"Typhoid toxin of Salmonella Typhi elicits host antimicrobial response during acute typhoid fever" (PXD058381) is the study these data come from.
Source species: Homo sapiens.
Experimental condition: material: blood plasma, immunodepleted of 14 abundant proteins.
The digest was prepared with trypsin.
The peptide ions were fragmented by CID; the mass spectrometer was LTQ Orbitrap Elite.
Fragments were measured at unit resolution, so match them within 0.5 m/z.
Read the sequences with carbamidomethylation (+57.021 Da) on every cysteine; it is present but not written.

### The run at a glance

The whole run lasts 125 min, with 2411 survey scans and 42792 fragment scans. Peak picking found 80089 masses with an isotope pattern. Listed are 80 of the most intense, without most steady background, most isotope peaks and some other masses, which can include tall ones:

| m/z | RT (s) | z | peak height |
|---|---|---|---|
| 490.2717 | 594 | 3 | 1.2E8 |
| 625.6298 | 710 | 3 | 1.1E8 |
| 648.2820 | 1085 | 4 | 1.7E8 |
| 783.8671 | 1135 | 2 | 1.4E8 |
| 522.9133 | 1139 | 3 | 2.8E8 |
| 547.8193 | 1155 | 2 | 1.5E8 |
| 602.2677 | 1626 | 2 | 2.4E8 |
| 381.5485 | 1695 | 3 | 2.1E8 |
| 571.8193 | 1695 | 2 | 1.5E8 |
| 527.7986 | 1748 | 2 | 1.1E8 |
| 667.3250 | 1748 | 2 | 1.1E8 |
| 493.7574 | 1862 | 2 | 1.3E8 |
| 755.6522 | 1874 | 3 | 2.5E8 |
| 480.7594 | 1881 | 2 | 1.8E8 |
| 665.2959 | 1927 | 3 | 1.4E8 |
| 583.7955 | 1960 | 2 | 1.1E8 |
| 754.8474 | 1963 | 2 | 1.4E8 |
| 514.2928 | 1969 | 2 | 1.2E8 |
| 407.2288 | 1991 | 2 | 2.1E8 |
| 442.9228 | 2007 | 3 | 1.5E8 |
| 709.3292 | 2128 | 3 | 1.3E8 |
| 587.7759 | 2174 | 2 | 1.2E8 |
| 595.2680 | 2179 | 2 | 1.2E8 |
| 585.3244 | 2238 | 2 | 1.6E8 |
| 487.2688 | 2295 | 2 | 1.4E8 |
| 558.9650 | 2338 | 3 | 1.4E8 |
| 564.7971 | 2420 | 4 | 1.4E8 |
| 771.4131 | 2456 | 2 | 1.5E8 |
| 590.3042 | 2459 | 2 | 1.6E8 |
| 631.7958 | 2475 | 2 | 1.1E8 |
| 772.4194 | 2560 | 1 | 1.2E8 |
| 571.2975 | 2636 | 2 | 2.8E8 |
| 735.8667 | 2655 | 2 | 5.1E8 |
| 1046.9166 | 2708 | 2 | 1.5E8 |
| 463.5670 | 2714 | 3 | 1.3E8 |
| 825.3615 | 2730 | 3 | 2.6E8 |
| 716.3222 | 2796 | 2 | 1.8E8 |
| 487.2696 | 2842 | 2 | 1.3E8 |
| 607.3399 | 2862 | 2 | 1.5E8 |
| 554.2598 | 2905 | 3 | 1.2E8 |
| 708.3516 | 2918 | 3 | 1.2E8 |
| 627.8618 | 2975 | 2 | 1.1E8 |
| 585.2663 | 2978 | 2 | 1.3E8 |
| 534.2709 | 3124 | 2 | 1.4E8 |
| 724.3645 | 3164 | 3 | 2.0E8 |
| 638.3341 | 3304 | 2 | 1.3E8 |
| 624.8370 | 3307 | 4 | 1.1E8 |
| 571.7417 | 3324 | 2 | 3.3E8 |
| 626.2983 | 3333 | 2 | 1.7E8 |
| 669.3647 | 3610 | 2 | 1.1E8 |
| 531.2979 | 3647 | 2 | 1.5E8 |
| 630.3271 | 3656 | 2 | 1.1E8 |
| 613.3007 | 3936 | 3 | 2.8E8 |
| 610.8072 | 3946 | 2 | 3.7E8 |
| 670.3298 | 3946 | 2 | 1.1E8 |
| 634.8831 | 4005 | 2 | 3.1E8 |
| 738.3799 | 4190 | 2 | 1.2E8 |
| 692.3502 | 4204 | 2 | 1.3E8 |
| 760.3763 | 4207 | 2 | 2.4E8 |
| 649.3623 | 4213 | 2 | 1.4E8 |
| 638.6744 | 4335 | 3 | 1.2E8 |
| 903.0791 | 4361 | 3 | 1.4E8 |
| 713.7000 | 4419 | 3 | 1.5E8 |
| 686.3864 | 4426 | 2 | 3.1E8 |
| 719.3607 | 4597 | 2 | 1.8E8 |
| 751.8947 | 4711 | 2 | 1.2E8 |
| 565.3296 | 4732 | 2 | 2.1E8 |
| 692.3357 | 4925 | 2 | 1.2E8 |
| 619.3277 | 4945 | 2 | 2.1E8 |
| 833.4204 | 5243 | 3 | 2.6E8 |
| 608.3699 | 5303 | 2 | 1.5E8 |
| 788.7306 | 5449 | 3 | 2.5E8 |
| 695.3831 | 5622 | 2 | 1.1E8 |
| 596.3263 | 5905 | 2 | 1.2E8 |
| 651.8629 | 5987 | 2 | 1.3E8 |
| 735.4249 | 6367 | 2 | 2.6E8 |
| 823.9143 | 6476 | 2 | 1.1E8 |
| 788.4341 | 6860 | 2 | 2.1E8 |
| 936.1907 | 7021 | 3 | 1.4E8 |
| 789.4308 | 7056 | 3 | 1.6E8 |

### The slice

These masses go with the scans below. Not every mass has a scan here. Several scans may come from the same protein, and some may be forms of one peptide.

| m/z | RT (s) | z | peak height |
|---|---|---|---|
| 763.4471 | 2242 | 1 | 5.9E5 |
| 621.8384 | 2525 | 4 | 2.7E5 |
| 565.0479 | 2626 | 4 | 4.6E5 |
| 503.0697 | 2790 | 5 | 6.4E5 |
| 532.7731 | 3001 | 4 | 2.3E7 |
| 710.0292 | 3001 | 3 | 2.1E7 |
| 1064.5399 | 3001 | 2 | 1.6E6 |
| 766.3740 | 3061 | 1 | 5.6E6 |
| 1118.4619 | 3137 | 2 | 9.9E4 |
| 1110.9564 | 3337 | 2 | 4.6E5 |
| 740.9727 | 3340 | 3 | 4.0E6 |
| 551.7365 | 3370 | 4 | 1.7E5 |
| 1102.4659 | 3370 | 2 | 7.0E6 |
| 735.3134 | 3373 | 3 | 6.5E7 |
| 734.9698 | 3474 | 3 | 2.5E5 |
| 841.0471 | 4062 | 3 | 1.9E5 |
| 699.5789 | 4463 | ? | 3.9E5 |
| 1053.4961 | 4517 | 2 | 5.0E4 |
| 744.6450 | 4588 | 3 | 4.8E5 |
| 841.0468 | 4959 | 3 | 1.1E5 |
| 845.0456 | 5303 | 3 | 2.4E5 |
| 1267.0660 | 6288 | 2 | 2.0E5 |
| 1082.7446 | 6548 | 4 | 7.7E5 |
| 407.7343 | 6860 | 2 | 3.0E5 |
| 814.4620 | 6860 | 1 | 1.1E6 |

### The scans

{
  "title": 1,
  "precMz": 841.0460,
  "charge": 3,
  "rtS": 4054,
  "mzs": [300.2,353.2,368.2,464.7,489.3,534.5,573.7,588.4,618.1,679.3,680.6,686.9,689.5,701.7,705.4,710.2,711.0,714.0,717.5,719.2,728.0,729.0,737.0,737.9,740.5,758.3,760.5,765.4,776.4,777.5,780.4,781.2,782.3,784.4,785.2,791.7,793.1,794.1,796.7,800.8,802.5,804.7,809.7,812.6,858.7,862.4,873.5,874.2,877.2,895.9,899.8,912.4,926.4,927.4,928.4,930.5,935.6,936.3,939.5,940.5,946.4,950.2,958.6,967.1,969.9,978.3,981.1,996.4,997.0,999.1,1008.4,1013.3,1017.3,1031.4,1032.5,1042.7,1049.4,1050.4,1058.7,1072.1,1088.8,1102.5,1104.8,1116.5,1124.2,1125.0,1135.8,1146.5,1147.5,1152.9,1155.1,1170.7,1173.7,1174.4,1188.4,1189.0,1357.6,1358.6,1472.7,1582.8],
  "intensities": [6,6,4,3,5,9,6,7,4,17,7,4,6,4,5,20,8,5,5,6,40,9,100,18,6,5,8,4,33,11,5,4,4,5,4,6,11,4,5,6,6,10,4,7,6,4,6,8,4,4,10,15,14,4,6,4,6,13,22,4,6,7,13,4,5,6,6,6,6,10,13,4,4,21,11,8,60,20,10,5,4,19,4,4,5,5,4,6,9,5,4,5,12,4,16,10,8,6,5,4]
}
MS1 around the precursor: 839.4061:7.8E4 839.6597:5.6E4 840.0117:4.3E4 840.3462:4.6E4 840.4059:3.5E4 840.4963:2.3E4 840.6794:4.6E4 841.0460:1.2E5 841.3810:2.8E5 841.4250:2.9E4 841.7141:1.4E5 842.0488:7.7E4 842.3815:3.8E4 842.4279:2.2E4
First choice: SGAGTEDSACIPW(ox)AYYSTVDQVK (medium)
Identified fragments: y4 = 489.3, y5 = 588.4, y11-H2O^2 = 679.3, y6 = 689.5, b8 = 705.4, b14^2 = 710.2, y12-H2O^2 = 728.0, y12^2 = 737.0, y7 or b9 = 776.4, b10 = 936.3, y8 = 939.5, y8 iso1 = 940.5, b18-H2O^2 = 958.6, b11-H2O = 1031.4, b11-H2O iso1 = 1032.5, b11 = 1049.4, b11 iso1 = 1050.4, y9 = 1102.5, b12 = 1146.5, y10 = 1173.7, b22^2 = 1188.4, y21^2 = 1189.0, y11-H2O = 1357.6, y11-H2O iso1 = 1358.6, y12 = 1472.7, b15 = 1582.8

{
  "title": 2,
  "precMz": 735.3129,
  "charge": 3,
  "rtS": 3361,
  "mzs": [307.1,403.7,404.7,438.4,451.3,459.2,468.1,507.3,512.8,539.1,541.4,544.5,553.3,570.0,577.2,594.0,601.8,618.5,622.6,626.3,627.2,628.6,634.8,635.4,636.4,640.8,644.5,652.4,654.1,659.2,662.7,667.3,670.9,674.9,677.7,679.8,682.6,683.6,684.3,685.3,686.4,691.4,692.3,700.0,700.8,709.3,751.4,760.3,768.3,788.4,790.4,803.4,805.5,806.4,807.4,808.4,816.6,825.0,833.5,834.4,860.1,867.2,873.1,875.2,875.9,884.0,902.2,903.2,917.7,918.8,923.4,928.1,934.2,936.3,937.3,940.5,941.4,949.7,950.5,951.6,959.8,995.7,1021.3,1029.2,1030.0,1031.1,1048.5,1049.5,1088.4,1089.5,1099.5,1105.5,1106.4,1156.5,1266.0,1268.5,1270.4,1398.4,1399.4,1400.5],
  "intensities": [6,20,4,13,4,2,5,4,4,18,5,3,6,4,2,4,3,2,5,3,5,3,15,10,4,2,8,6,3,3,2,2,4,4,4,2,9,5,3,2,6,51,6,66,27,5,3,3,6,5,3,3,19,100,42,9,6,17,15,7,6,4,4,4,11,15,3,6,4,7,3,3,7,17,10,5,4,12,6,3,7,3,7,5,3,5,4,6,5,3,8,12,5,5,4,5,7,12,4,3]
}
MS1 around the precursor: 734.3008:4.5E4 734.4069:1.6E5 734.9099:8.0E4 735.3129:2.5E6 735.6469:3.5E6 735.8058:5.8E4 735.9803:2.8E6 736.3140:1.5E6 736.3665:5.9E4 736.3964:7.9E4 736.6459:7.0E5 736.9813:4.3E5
First choice: MHSMNGFMYGNQPGLTMCK (high)
Identified fragments: y2 = 307.1, y3 = 438.4, y4 = 539.1, y10^2 = 553.3, y11^2 = 634.8, y5 = 652.4, b12^2 = 700.0, y6 = 709.3, b7 = 805.5, y7 = 806.4, y7 iso1 = 807.4, b15^2 = 833.5, b16^2 = 884.0, b8 = 936.3, b8 iso1 = 937.3, b17^2 = 949.7, y9 = 1048.5, b9 = 1099.5, y10 = 1105.5, y10 iso1 = 1106.4, b10 = 1156.5, y11 = 1268.5, b11 = 1270.4, b12 = 1398.4, b12 iso1 = 1399.4

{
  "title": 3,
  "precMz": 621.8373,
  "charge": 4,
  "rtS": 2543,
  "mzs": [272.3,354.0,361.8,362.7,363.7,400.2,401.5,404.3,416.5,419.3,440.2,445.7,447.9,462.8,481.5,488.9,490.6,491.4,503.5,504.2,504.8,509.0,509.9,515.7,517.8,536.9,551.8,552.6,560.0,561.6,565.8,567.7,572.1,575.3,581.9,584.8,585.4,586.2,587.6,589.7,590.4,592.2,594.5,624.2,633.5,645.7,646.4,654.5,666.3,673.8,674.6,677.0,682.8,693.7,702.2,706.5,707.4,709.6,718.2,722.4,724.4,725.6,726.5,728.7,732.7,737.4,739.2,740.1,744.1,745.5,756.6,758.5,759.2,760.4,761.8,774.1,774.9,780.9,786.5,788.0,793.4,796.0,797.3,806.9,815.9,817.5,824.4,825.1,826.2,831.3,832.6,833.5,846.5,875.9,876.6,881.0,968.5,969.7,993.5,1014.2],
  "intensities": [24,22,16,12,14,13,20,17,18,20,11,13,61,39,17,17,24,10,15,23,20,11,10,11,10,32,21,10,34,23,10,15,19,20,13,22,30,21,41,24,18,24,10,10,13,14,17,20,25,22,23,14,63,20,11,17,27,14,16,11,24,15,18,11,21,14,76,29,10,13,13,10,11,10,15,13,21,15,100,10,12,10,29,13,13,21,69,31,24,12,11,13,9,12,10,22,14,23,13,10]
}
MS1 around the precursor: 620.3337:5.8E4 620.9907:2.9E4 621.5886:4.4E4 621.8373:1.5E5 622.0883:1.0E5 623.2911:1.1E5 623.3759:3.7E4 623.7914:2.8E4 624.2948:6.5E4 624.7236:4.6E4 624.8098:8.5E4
First choice: KAEEEHLGILGPQ(deam)LHADVGDKVK (medium); else KAEEEHLGILGPQLHADVGDKVK selected as M+1 (very low)
Identified fragments under the best match: b8^2 = 447.9, y12^2 = 654.5, y13^2 = 682.8, b6 = 724.4, y14^2 = 739.2, b14^2 = 759.2, y22^3 = 786.5, y15^2 = 796.0, y16^2 = 824.4, y8 = 831.3, y17^2 = 881.0, y9 = 968.5, y19^2 = 1014.2

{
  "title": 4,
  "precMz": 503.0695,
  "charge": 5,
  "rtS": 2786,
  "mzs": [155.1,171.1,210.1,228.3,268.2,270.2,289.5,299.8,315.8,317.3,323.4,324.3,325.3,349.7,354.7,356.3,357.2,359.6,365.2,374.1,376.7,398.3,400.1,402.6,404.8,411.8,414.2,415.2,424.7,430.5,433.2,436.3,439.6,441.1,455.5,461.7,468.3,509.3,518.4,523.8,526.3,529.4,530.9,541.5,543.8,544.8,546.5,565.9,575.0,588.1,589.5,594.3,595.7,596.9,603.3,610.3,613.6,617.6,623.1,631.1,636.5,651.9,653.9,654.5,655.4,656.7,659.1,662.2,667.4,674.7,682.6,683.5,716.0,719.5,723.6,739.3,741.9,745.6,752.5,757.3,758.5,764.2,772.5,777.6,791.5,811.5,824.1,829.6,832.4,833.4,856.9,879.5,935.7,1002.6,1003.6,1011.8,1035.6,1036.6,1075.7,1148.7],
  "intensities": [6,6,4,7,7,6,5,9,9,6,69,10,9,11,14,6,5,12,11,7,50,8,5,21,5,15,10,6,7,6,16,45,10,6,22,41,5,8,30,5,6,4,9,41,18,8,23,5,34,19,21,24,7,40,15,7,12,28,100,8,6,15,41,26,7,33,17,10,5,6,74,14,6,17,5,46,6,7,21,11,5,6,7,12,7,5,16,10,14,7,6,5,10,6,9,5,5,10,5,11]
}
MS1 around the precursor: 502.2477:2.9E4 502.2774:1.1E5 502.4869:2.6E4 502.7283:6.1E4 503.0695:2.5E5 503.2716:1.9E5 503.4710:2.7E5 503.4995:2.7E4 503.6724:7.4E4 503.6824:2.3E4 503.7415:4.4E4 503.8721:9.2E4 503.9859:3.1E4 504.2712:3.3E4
First choice: (fo)-KAEEEHLGILGPQLHADVGDKVK (medium)
Identified fragments: b2-H2O = 210.1, y6^2 = 323.4, y3-H2O = 356.3, y3 = 374.1, b6^2 = 376.7, b7^2 = 433.2, y12^3 = 436.3, y13^3 = 455.5, b8^2 = 461.7, b4-H2O = 468.3, b9^2 = 518.4, y15^3 = 530.9, y10^2 = 541.5, y5 = 546.5, b10^2 = 575.0, b11-H2O^2 = 594.3, b11^2 = 603.3, b17^3 = 623.1, b12^2 = 651.9, y12^2 = 653.9, y13^2 = 682.6, b13^2 = 716.0, y14^2 = 739.3, b6 = 752.5, b14^2 = 772.5, y16^2 = 824.1, b9 = 1035.6, b10 = 1148.7

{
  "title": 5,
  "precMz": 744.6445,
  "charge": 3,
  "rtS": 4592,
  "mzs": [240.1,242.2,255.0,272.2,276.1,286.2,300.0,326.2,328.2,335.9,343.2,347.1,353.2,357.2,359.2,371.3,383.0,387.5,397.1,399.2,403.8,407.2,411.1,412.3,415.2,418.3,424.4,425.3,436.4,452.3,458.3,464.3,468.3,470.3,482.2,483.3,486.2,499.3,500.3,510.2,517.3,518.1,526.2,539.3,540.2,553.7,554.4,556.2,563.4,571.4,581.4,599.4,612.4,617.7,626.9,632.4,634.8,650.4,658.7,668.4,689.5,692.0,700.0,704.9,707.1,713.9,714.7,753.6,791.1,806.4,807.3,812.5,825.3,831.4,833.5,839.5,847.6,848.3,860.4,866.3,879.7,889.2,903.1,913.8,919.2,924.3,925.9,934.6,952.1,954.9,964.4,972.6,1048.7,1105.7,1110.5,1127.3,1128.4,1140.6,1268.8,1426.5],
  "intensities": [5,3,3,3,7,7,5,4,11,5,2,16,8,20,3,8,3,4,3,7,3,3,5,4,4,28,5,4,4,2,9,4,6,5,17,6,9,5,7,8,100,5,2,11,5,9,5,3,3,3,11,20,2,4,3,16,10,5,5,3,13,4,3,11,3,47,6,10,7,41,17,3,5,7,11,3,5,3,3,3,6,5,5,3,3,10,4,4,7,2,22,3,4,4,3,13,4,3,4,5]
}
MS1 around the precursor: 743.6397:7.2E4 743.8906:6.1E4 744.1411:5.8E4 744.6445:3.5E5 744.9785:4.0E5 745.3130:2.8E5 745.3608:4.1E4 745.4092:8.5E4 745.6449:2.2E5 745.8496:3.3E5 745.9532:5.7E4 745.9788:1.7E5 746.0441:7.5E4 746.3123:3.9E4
Compared with scan 2, the neutral mass is about 27.99 Da heavier. Shared peaks include scan 2's y4, y7, y9, y10, y10^2, y11 and y11^2. Shifted by that mass, divided by the ion's charge: that scan's b7 to 833.5, b8 to 964.4, b9 to 1127.3, b12 to 1426.5, b12^2 to 713.9.
First choice: (fo)-MHSMNGFMYGNQPGLTMCK (medium)
Identified fragments: y4 = 539.3, y4 iso1 = 540.2, y10^2 = 553.7, y11^2 = 634.8, b12-H2O^2 = 704.9, b12^2 = 713.9, b13-H2O^2 = 753.6, y7 = 806.4, y7 iso1 = 807.3, b7 = 833.5, b15^2 = 847.6, y8 = 934.6, b8 = 964.4, y9 = 1048.7, y10 = 1105.7, b9 = 1127.3, b9 iso1 = 1128.4, y11 = 1268.8, b12 = 1426.5

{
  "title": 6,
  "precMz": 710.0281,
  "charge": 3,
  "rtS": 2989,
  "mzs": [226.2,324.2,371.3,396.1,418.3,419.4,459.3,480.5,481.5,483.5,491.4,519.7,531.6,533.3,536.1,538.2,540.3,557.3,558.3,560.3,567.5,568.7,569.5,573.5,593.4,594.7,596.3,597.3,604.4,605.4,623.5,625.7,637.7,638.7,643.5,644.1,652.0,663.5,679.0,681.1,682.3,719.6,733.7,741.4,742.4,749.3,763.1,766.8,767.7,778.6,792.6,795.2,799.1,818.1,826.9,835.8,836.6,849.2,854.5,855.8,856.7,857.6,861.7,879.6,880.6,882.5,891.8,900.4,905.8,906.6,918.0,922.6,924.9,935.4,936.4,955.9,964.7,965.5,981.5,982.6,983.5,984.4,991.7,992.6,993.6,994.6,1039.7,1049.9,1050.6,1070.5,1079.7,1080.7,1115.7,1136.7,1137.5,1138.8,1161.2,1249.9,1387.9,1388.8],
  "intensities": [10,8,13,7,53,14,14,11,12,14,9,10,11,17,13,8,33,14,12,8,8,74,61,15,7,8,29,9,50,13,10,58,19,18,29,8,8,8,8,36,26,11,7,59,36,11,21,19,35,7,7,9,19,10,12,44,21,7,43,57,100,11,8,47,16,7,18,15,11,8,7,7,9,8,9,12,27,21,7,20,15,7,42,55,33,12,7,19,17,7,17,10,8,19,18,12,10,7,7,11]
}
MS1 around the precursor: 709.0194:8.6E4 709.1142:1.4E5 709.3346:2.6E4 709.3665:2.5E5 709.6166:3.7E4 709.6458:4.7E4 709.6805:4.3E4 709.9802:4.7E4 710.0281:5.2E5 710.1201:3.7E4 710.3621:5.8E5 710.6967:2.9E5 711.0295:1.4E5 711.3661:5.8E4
First choice: AEEEHLGILGPQLHADVGDK (high)
Identified fragments: y7^2 = 371.3, y4 = 418.3, y4 iso1 = 419.4, b4 = 459.3, y5 = 533.3, y10^2 = 540.3, y11^2 = 568.7, b5 = 596.3, b5 iso1 = 597.3, y6 = 604.4, y6 iso1 = 605.4, y12^2 = 625.7, y7 = 741.4, y7 iso1 = 742.4, b14^2 = 763.1, y16^2 = 835.8, y8 = 854.5, b16^2 = 855.8, b8 = 879.6, b8 iso1 = 880.6, y17^2 = 900.4, b17^2 = 905.8, y18^2 = 964.7, y9 = 982.6, y9 iso1 = 983.5, b19^2 = 991.7, b9 = 992.6, b9 iso1 = 993.6, y10 = 1079.7, y10 iso1 = 1080.7, y11 = 1136.7, y12 = 1249.9, b13 = 1387.9

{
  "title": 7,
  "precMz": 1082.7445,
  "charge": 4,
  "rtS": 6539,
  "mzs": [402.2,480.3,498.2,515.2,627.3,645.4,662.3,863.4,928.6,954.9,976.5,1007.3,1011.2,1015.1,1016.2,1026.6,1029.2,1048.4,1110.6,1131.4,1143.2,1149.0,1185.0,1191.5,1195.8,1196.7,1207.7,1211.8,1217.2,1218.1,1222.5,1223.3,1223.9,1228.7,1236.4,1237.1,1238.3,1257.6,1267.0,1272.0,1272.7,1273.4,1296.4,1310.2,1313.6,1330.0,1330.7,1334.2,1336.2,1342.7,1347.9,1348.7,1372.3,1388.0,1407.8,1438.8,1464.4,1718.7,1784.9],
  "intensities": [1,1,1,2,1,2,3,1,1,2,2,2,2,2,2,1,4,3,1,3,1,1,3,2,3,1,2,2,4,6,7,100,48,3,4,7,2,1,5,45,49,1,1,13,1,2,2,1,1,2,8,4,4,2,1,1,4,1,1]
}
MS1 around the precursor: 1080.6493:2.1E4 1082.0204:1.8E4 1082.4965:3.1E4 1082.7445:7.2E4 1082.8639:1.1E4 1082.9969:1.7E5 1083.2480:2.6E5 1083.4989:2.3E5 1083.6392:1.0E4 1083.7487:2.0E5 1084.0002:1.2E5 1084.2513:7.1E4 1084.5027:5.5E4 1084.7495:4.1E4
First choice: no peptide assigned

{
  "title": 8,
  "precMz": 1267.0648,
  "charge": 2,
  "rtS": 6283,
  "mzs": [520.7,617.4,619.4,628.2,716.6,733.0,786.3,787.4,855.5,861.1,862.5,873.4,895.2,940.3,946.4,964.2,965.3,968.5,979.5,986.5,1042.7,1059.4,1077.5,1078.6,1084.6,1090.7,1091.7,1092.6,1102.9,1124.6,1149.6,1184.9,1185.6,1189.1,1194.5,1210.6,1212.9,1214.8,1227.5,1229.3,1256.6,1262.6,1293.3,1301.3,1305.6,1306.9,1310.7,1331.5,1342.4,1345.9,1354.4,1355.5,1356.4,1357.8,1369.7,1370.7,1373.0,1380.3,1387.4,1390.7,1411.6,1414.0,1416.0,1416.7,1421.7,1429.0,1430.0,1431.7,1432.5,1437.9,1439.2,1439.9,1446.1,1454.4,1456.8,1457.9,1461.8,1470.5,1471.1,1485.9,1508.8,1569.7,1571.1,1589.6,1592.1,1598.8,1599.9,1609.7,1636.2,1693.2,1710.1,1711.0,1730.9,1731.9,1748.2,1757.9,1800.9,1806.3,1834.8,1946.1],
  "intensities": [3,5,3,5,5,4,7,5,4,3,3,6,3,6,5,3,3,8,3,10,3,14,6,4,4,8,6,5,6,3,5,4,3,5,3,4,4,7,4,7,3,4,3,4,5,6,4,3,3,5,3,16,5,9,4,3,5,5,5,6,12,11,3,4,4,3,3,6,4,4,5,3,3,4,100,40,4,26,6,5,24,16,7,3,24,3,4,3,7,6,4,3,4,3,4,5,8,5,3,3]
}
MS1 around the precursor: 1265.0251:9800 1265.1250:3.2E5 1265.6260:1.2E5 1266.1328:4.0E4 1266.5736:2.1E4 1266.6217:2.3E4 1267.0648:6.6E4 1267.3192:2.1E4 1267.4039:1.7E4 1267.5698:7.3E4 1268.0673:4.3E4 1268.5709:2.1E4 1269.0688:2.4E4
First choice: (fo)-SGAGTEDSACIPWAYYSTVDQVK (very low)
Identified fragments: b7-H2O = 628.2, b9-H2O = 786.3, b10-H2O = 946.4, b10 = 964.2, b11-H2O = 1059.4, b11 = 1077.5, b11 iso1 = 1078.6, y9-H2O = 1084.6, b14 = 1431.7, b14 iso1 = 1432.5, y12 = 1456.8, y12 iso1 = 1457.9, y13 = 1569.7, b16 = 1757.9, y15 = 1800.9

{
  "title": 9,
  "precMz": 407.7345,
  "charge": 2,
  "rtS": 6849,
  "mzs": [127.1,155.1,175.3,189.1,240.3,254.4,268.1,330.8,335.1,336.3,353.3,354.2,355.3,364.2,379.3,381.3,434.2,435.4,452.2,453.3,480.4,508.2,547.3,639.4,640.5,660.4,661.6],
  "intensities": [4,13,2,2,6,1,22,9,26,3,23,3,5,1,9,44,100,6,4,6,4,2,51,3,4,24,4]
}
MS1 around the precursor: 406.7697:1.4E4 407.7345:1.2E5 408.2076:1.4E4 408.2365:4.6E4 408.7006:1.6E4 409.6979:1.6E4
First choice: GPLIVCR (high)
Identified fragments: a2 = 127.1, b2 = 155.1, y1 = 175.3, a3 = 240.3, b3 = 268.1, y5^2 = 330.8, y2 = 335.1, a4 = 353.3, y6^2 = 379.3, b4 = 381.3, y3 = 434.2, b5 = 480.4, y4 = 547.3, b6 = 640.5, y5 = 660.4, y5 iso1 = 661.6

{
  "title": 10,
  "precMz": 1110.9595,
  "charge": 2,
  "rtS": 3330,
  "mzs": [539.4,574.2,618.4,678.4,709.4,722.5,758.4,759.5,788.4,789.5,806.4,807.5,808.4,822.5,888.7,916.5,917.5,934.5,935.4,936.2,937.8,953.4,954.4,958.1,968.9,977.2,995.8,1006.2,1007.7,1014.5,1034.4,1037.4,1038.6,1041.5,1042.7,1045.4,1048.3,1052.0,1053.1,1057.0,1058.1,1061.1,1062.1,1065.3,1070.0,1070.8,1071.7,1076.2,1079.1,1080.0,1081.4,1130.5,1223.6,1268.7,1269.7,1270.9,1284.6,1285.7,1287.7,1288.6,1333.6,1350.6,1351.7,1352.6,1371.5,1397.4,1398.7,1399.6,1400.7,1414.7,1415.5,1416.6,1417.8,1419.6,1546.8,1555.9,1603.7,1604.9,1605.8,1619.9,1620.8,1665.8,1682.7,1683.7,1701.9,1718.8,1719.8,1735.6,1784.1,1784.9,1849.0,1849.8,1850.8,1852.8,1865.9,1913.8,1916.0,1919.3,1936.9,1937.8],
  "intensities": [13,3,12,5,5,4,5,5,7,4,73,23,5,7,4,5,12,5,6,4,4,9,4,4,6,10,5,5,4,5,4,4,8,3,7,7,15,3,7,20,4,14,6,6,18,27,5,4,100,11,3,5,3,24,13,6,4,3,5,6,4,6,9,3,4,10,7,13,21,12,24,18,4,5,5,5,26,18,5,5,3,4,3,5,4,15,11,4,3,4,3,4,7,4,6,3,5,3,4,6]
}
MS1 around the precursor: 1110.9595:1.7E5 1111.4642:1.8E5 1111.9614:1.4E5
Against scan 2, the neutral mass is about 16.99 Da heavier. The peaks in common include that scan's y4, y6, y7 and y11. Shifted by that mass: scan 2's b8 to 953.4, b12 to 1415.5.
First choice: M(ox)HSMN(deam)GFMYGNQPGLTMCK (fairly high); else MHSM(ox)N(deam)GFMYGNQPGLTMCK (very low); else MH(ox)SMN(deam)GFMYGNQPGLTMCK (very low)
Identified fragments under the best match: y4 = 539.4, b5 = 618.4, y6 = 709.4, y7-H2O = 788.4, y7-H2O iso1 = 789.5, y7 = 806.4, y7 iso1 = 807.5, y8-NH3 = 917.5, y8 = 934.5, b8-H2O = 935.4, b8 = 953.4, b8 iso1 = 954.4, y17^2 = 968.9, y18^2 = 1037.4, y11 = 1268.7, y11 iso1 = 1269.7, y12 = 1399.6, b12 = 1415.5, b12 iso1 = 1416.6, y13 = 1546.8, y14 = 1603.7, y14 iso1 = 1604.9, b15-NH3 = 1665.8, b15 = 1682.7, y15 = 1718.8, y15 iso1 = 1719.8, y17 = 1936.9, y17 iso1 = 1937.8

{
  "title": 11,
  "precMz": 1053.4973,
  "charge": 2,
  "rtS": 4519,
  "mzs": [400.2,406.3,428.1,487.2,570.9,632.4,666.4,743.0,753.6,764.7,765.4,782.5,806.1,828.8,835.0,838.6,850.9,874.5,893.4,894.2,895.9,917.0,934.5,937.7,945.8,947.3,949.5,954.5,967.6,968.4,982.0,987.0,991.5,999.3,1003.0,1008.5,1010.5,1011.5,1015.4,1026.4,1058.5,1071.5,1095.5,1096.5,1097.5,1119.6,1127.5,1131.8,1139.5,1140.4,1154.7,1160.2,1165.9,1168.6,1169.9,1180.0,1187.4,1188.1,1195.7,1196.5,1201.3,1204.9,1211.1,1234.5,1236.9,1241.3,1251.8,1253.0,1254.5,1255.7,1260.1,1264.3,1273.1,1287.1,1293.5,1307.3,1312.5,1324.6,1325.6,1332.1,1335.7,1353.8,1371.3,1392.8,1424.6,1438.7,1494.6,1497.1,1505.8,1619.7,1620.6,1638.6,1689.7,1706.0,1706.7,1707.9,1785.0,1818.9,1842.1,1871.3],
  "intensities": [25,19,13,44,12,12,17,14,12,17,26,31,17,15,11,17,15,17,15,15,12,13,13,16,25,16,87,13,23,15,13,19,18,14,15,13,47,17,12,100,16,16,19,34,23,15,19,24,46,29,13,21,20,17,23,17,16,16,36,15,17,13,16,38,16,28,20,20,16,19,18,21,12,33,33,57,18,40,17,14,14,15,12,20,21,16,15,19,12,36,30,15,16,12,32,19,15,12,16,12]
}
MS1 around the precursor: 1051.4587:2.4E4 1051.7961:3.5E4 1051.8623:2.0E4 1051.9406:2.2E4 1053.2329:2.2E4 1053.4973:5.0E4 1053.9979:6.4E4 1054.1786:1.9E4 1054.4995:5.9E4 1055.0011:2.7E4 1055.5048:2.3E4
First choice: TYYIAAVEVEW(ox)DYSPQR (medium)
Identified fragments: y3 = 400.2, b3 = 428.1, y4 = 487.2, y5-H2O = 632.4, y6 = 765.4, b7 = 782.5, b8-H2O = 893.4, y7 = 967.6, y7 iso1 = 968.4, y16^2 = 1003.0, b9 = 1010.5, b9 iso1 = 1011.5, y8 = 1096.5, y8 iso1 = 1097.5, b10 = 1139.5, b10 iso1 = 1140.4, y9 = 1195.7, y9 iso1 = 1196.5, y10 = 1324.6, y10 iso1 = 1325.6, b12-H2O = 1438.7, y12 = 1494.6, b13 = 1619.7, b13 iso1 = 1620.6, b14 = 1706.7, b14 iso1 = 1707.9

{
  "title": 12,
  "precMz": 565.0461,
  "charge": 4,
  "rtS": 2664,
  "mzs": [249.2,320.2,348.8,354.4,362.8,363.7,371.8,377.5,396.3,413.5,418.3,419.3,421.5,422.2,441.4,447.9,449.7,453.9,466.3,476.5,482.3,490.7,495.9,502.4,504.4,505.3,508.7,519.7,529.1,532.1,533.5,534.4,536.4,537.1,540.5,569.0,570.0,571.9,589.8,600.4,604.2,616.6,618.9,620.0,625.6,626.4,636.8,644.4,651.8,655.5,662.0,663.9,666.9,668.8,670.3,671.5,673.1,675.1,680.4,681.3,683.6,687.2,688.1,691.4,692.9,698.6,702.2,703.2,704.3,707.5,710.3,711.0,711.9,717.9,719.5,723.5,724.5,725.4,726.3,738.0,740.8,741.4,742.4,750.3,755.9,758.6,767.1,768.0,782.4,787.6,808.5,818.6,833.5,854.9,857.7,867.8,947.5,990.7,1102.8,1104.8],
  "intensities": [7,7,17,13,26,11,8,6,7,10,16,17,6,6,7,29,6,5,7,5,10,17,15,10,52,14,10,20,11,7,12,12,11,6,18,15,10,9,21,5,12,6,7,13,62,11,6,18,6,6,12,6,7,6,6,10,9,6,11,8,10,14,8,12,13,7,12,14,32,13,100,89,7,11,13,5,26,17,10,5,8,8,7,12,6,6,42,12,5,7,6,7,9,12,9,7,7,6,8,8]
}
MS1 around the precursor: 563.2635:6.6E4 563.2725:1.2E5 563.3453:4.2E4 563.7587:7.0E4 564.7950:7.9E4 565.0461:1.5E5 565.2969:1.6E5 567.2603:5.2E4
First choice: KAEEEHLGILGPQLHADVGDK selected as M+1 (fairly high)
Identified fragments: b6^2 = 362.8, y4 = 418.3, b7^2 = 419.3, b8^2 = 447.9, b9^2 = 504.4, y10^2 = 540.5, y11^2 = 569.0, y6 = 604.2, y12^2 = 625.6, b20^3 = 704.3, y14^2 or y20^3 = 710.3, y7 = 741.4, y15^2 = 767.1

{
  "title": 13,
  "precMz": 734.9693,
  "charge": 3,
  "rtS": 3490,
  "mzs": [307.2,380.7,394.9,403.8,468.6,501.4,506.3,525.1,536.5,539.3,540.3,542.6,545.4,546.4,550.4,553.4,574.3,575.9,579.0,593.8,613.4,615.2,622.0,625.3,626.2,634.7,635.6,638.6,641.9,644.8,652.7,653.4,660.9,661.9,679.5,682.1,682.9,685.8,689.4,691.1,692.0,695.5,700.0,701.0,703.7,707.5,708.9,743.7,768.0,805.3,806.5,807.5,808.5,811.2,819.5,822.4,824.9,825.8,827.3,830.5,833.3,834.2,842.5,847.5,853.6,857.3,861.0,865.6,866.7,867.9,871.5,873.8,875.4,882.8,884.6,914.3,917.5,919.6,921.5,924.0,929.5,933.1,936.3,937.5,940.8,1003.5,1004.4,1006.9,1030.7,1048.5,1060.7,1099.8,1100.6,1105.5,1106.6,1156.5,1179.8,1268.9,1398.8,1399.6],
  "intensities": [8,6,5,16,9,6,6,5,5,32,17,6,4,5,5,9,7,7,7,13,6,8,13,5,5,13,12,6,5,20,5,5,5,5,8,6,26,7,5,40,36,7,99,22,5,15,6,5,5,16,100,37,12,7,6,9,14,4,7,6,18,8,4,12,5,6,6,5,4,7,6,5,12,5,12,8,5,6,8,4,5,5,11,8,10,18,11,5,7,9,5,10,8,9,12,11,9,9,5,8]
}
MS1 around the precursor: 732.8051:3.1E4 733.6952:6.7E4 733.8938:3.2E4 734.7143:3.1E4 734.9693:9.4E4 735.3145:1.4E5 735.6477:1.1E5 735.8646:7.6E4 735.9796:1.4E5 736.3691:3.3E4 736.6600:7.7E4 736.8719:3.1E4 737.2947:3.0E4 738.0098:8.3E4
Compared with scan 2, the neutral mass is about 1.03 Da lighter. The peaks in common include that scan's b7, b8, b10, b15^2, y2, y4 and y11^2.
First choice: MHSMNGFMYGNQ(-nh3)P(ox)GLTMCK (low); else MHSMNGFMYGNQ(-nh3)PGLTM(ox)CK (very low)
Identified fragments under the best match: y2 = 307.2, b8^2 = 468.6, y4 = 539.3, b9^2 = 550.4, y11^2 = 634.7, b12^2 or y12-H2O^2 = 691.1, y12^2 = 700.0, b7 = 805.3, y7 = 822.4, b15^2 = 833.3, b8 = 936.3, b10 = 1156.5

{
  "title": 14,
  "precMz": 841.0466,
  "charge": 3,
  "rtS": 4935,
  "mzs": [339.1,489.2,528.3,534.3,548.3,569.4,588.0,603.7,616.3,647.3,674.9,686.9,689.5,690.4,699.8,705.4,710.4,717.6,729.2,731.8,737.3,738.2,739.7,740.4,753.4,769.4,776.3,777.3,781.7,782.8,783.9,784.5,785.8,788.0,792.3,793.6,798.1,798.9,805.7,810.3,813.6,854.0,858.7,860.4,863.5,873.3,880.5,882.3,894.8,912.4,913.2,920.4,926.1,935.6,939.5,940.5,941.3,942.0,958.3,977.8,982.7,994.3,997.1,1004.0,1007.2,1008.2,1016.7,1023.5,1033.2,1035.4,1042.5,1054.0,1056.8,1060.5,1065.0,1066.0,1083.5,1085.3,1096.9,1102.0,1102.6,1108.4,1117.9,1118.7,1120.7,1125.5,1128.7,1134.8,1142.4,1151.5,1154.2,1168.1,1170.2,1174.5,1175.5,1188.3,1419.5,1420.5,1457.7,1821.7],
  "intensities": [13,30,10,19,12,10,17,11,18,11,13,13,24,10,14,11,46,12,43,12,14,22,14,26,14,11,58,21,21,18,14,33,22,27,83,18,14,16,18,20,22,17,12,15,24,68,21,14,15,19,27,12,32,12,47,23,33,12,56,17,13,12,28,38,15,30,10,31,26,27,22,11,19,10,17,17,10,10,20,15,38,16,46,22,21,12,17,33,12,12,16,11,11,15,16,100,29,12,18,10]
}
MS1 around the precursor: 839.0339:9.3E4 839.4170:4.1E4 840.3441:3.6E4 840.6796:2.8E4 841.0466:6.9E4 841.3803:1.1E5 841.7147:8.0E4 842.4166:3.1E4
First choice: no reliable match

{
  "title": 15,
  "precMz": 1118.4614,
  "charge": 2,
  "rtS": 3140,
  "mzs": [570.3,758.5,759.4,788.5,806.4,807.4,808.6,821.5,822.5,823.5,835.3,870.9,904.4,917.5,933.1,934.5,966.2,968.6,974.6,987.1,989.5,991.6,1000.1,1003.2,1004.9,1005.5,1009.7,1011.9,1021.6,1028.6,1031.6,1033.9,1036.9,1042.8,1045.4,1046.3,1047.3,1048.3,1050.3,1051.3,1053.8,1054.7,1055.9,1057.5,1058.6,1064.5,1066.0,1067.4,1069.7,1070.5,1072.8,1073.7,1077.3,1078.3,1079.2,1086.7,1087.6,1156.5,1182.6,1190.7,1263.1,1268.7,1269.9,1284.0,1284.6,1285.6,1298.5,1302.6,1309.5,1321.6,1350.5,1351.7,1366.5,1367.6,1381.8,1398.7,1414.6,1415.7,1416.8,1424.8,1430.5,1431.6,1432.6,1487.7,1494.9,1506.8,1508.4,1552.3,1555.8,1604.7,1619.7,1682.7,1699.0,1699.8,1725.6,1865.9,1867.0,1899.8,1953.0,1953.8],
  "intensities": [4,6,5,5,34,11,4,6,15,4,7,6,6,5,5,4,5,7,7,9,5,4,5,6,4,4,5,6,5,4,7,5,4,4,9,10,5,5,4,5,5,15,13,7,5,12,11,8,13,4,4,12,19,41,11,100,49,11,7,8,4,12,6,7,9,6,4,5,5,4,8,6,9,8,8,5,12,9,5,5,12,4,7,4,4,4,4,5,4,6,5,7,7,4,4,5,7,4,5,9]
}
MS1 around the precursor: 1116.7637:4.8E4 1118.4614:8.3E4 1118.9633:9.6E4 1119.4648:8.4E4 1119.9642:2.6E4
Relative to scan 10, the neutral mass is about 15.00 Da heavier. Shared peaks include that scan's y7, y8 and y11. Moved by the same mass: that scan's b12 to 1430.5.
First choice: M(ox)HSMNGFM(ox)YGNQPGLTMCK (medium); else MHSM(ox)NGFM(ox)YGNQPGLTMCK (very low)
Identified fragments under the best match: y7-H2O = 788.5, y7 = 806.4, y7 iso1 = 807.4, b7 = 821.5, y8-NH3 = 917.5, y8 = 934.5, y9-NH3 = 1031.6, y18^2 or b18^2 = 1045.4, y11 = 1268.7, y11 iso1 = 1269.9, b11-H2O = 1284.6, b11 = 1302.6, b12 = 1430.5, b12 iso1 = 1431.6, y14 = 1619.7

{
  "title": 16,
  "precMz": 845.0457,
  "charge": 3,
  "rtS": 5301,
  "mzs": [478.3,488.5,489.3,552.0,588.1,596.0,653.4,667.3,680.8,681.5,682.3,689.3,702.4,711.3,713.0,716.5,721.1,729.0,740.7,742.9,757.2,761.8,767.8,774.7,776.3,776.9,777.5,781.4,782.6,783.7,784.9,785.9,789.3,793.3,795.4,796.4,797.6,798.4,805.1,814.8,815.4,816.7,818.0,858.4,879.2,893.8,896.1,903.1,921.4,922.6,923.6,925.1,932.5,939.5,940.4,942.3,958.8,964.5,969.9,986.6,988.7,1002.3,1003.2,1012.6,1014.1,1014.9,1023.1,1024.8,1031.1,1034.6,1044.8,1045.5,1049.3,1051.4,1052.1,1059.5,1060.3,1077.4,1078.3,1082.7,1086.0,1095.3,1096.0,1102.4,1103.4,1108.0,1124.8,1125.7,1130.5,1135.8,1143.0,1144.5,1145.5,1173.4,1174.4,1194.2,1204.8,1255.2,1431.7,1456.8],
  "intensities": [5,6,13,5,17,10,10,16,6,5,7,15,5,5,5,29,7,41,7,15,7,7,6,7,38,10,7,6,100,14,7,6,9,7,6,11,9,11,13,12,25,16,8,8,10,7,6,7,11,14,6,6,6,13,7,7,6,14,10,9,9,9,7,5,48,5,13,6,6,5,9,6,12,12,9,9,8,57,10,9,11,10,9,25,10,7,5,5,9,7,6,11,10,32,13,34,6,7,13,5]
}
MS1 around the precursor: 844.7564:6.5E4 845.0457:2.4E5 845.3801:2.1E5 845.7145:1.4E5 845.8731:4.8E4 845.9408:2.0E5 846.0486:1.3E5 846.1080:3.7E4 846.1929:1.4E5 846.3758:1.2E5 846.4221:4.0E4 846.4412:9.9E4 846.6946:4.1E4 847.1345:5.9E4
First choice: (fo)-SGAGTEDSACIPWAYYSTVDQVK (low); else S(fo)GAGTEDSACIPWAYYSTVDQVK (very low); else SGAGTEDS(fo)ACIPWAYYSTVDQVK (very low)
Identified fragments under the best match: y4 = 489.3, y5 or b12^2 = 588.1, y6 = 689.3, b14^2 = 716.5, y12^2 = 729.0, y7 = 776.3, b16^2 = 879.2, y8-H2O = 921.4, y8 = 939.5, y8 iso1 = 940.4, b18-H2O^2 or b10 = 964.5, y17^2 = 1002.3, b19-H2O^2 = 1014.1, b19^2 = 1023.1, b11 = 1077.4, b11 iso1 = 1078.3, y9 = 1102.4, y9 iso1 = 1103.4, b21^2 = 1144.5, y10 = 1173.4, b22^2 = 1194.2, y12 = 1456.8

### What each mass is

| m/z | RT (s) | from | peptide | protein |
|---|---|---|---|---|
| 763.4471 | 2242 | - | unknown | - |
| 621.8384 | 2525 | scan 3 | KAEEEHLGILGPQ(deam)LHADVGDKVK (uncertain) | CP, if the peptide is right |
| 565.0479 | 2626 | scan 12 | KAEEEHLGILGPQLHADVGDK selected as M+1 | CP |
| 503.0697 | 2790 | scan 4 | (fo)-KAEEEHLGILGPQLHADVGDKVK (uncertain) | CP, if the peptide is right |
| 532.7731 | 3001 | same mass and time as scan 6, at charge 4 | AEEEHLGILGPQLHADVGDK | CP |
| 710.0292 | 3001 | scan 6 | AEEEHLGILGPQLHADVGDK | CP |
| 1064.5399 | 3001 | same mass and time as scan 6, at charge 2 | AEEEHLGILGPQLHADVGDK | CP |
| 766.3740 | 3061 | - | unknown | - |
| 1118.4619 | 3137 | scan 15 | M(ox)HSMNGFM(ox)YGNQPGLTMCK (site uncertain) | CP |
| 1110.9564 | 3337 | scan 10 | M(ox)HSMN(deam)GFMYGNQPGLTMCK (site uncertain) | CP |
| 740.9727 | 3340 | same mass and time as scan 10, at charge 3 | M(ox)HSMN(deam)GFMYGNQPGLTMCK (site uncertain) | CP |
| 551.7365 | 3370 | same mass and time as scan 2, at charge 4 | MHSMNGFMYGNQPGLTMCK | CP |
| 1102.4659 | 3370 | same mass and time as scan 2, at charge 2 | MHSMNGFMYGNQPGLTMCK | CP |
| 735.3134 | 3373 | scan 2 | MHSMNGFMYGNQPGLTMCK | CP |
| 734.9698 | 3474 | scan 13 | MHSMNGFMYGNQ(-nh3)P(ox)GLTMCK (uncertain) | CP, if the peptide is right |
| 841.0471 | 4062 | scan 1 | SGAGTEDSACIPW(ox)AYYSTVDQVK (uncertain) | CP, if the peptide is right |
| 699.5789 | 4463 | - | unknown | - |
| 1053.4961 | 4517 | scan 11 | TYYIAAVEVEW(ox)DYSPQR (uncertain) | CP, if the peptide is right |
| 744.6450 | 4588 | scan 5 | (fo)-MHSMNGFMYGNQPGLTMCK (uncertain) | CP, if the peptide is right |
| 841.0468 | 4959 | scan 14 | unknown | - |
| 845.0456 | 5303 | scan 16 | (fo)-SGAGTEDSACIPWAYYSTVDQVK (site uncertain) | CP |
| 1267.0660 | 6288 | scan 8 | (fo)-SGAGTEDSACIPWAYYSTVDQVK (only a guess) | CP, if the peptide is right |
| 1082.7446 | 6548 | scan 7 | unknown | - |
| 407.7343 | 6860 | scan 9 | GPLIVCR | CP (or a close relative) |
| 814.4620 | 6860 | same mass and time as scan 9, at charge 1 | GPLIVCR | CP (or a close relative) |

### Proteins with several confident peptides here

- Scans 2, 6, 9, 10, 12, 15 and 16: 5 peptides of Ceruloplasmin (CP, P00450). These scans cover residues 620-638, 799-819, 865-887 and 895-901 of its 1065 residues. 1 of the peptides could also come from a close relative. Scans 1, 3, 4, 5, 8, 11 and 13 may belong here too.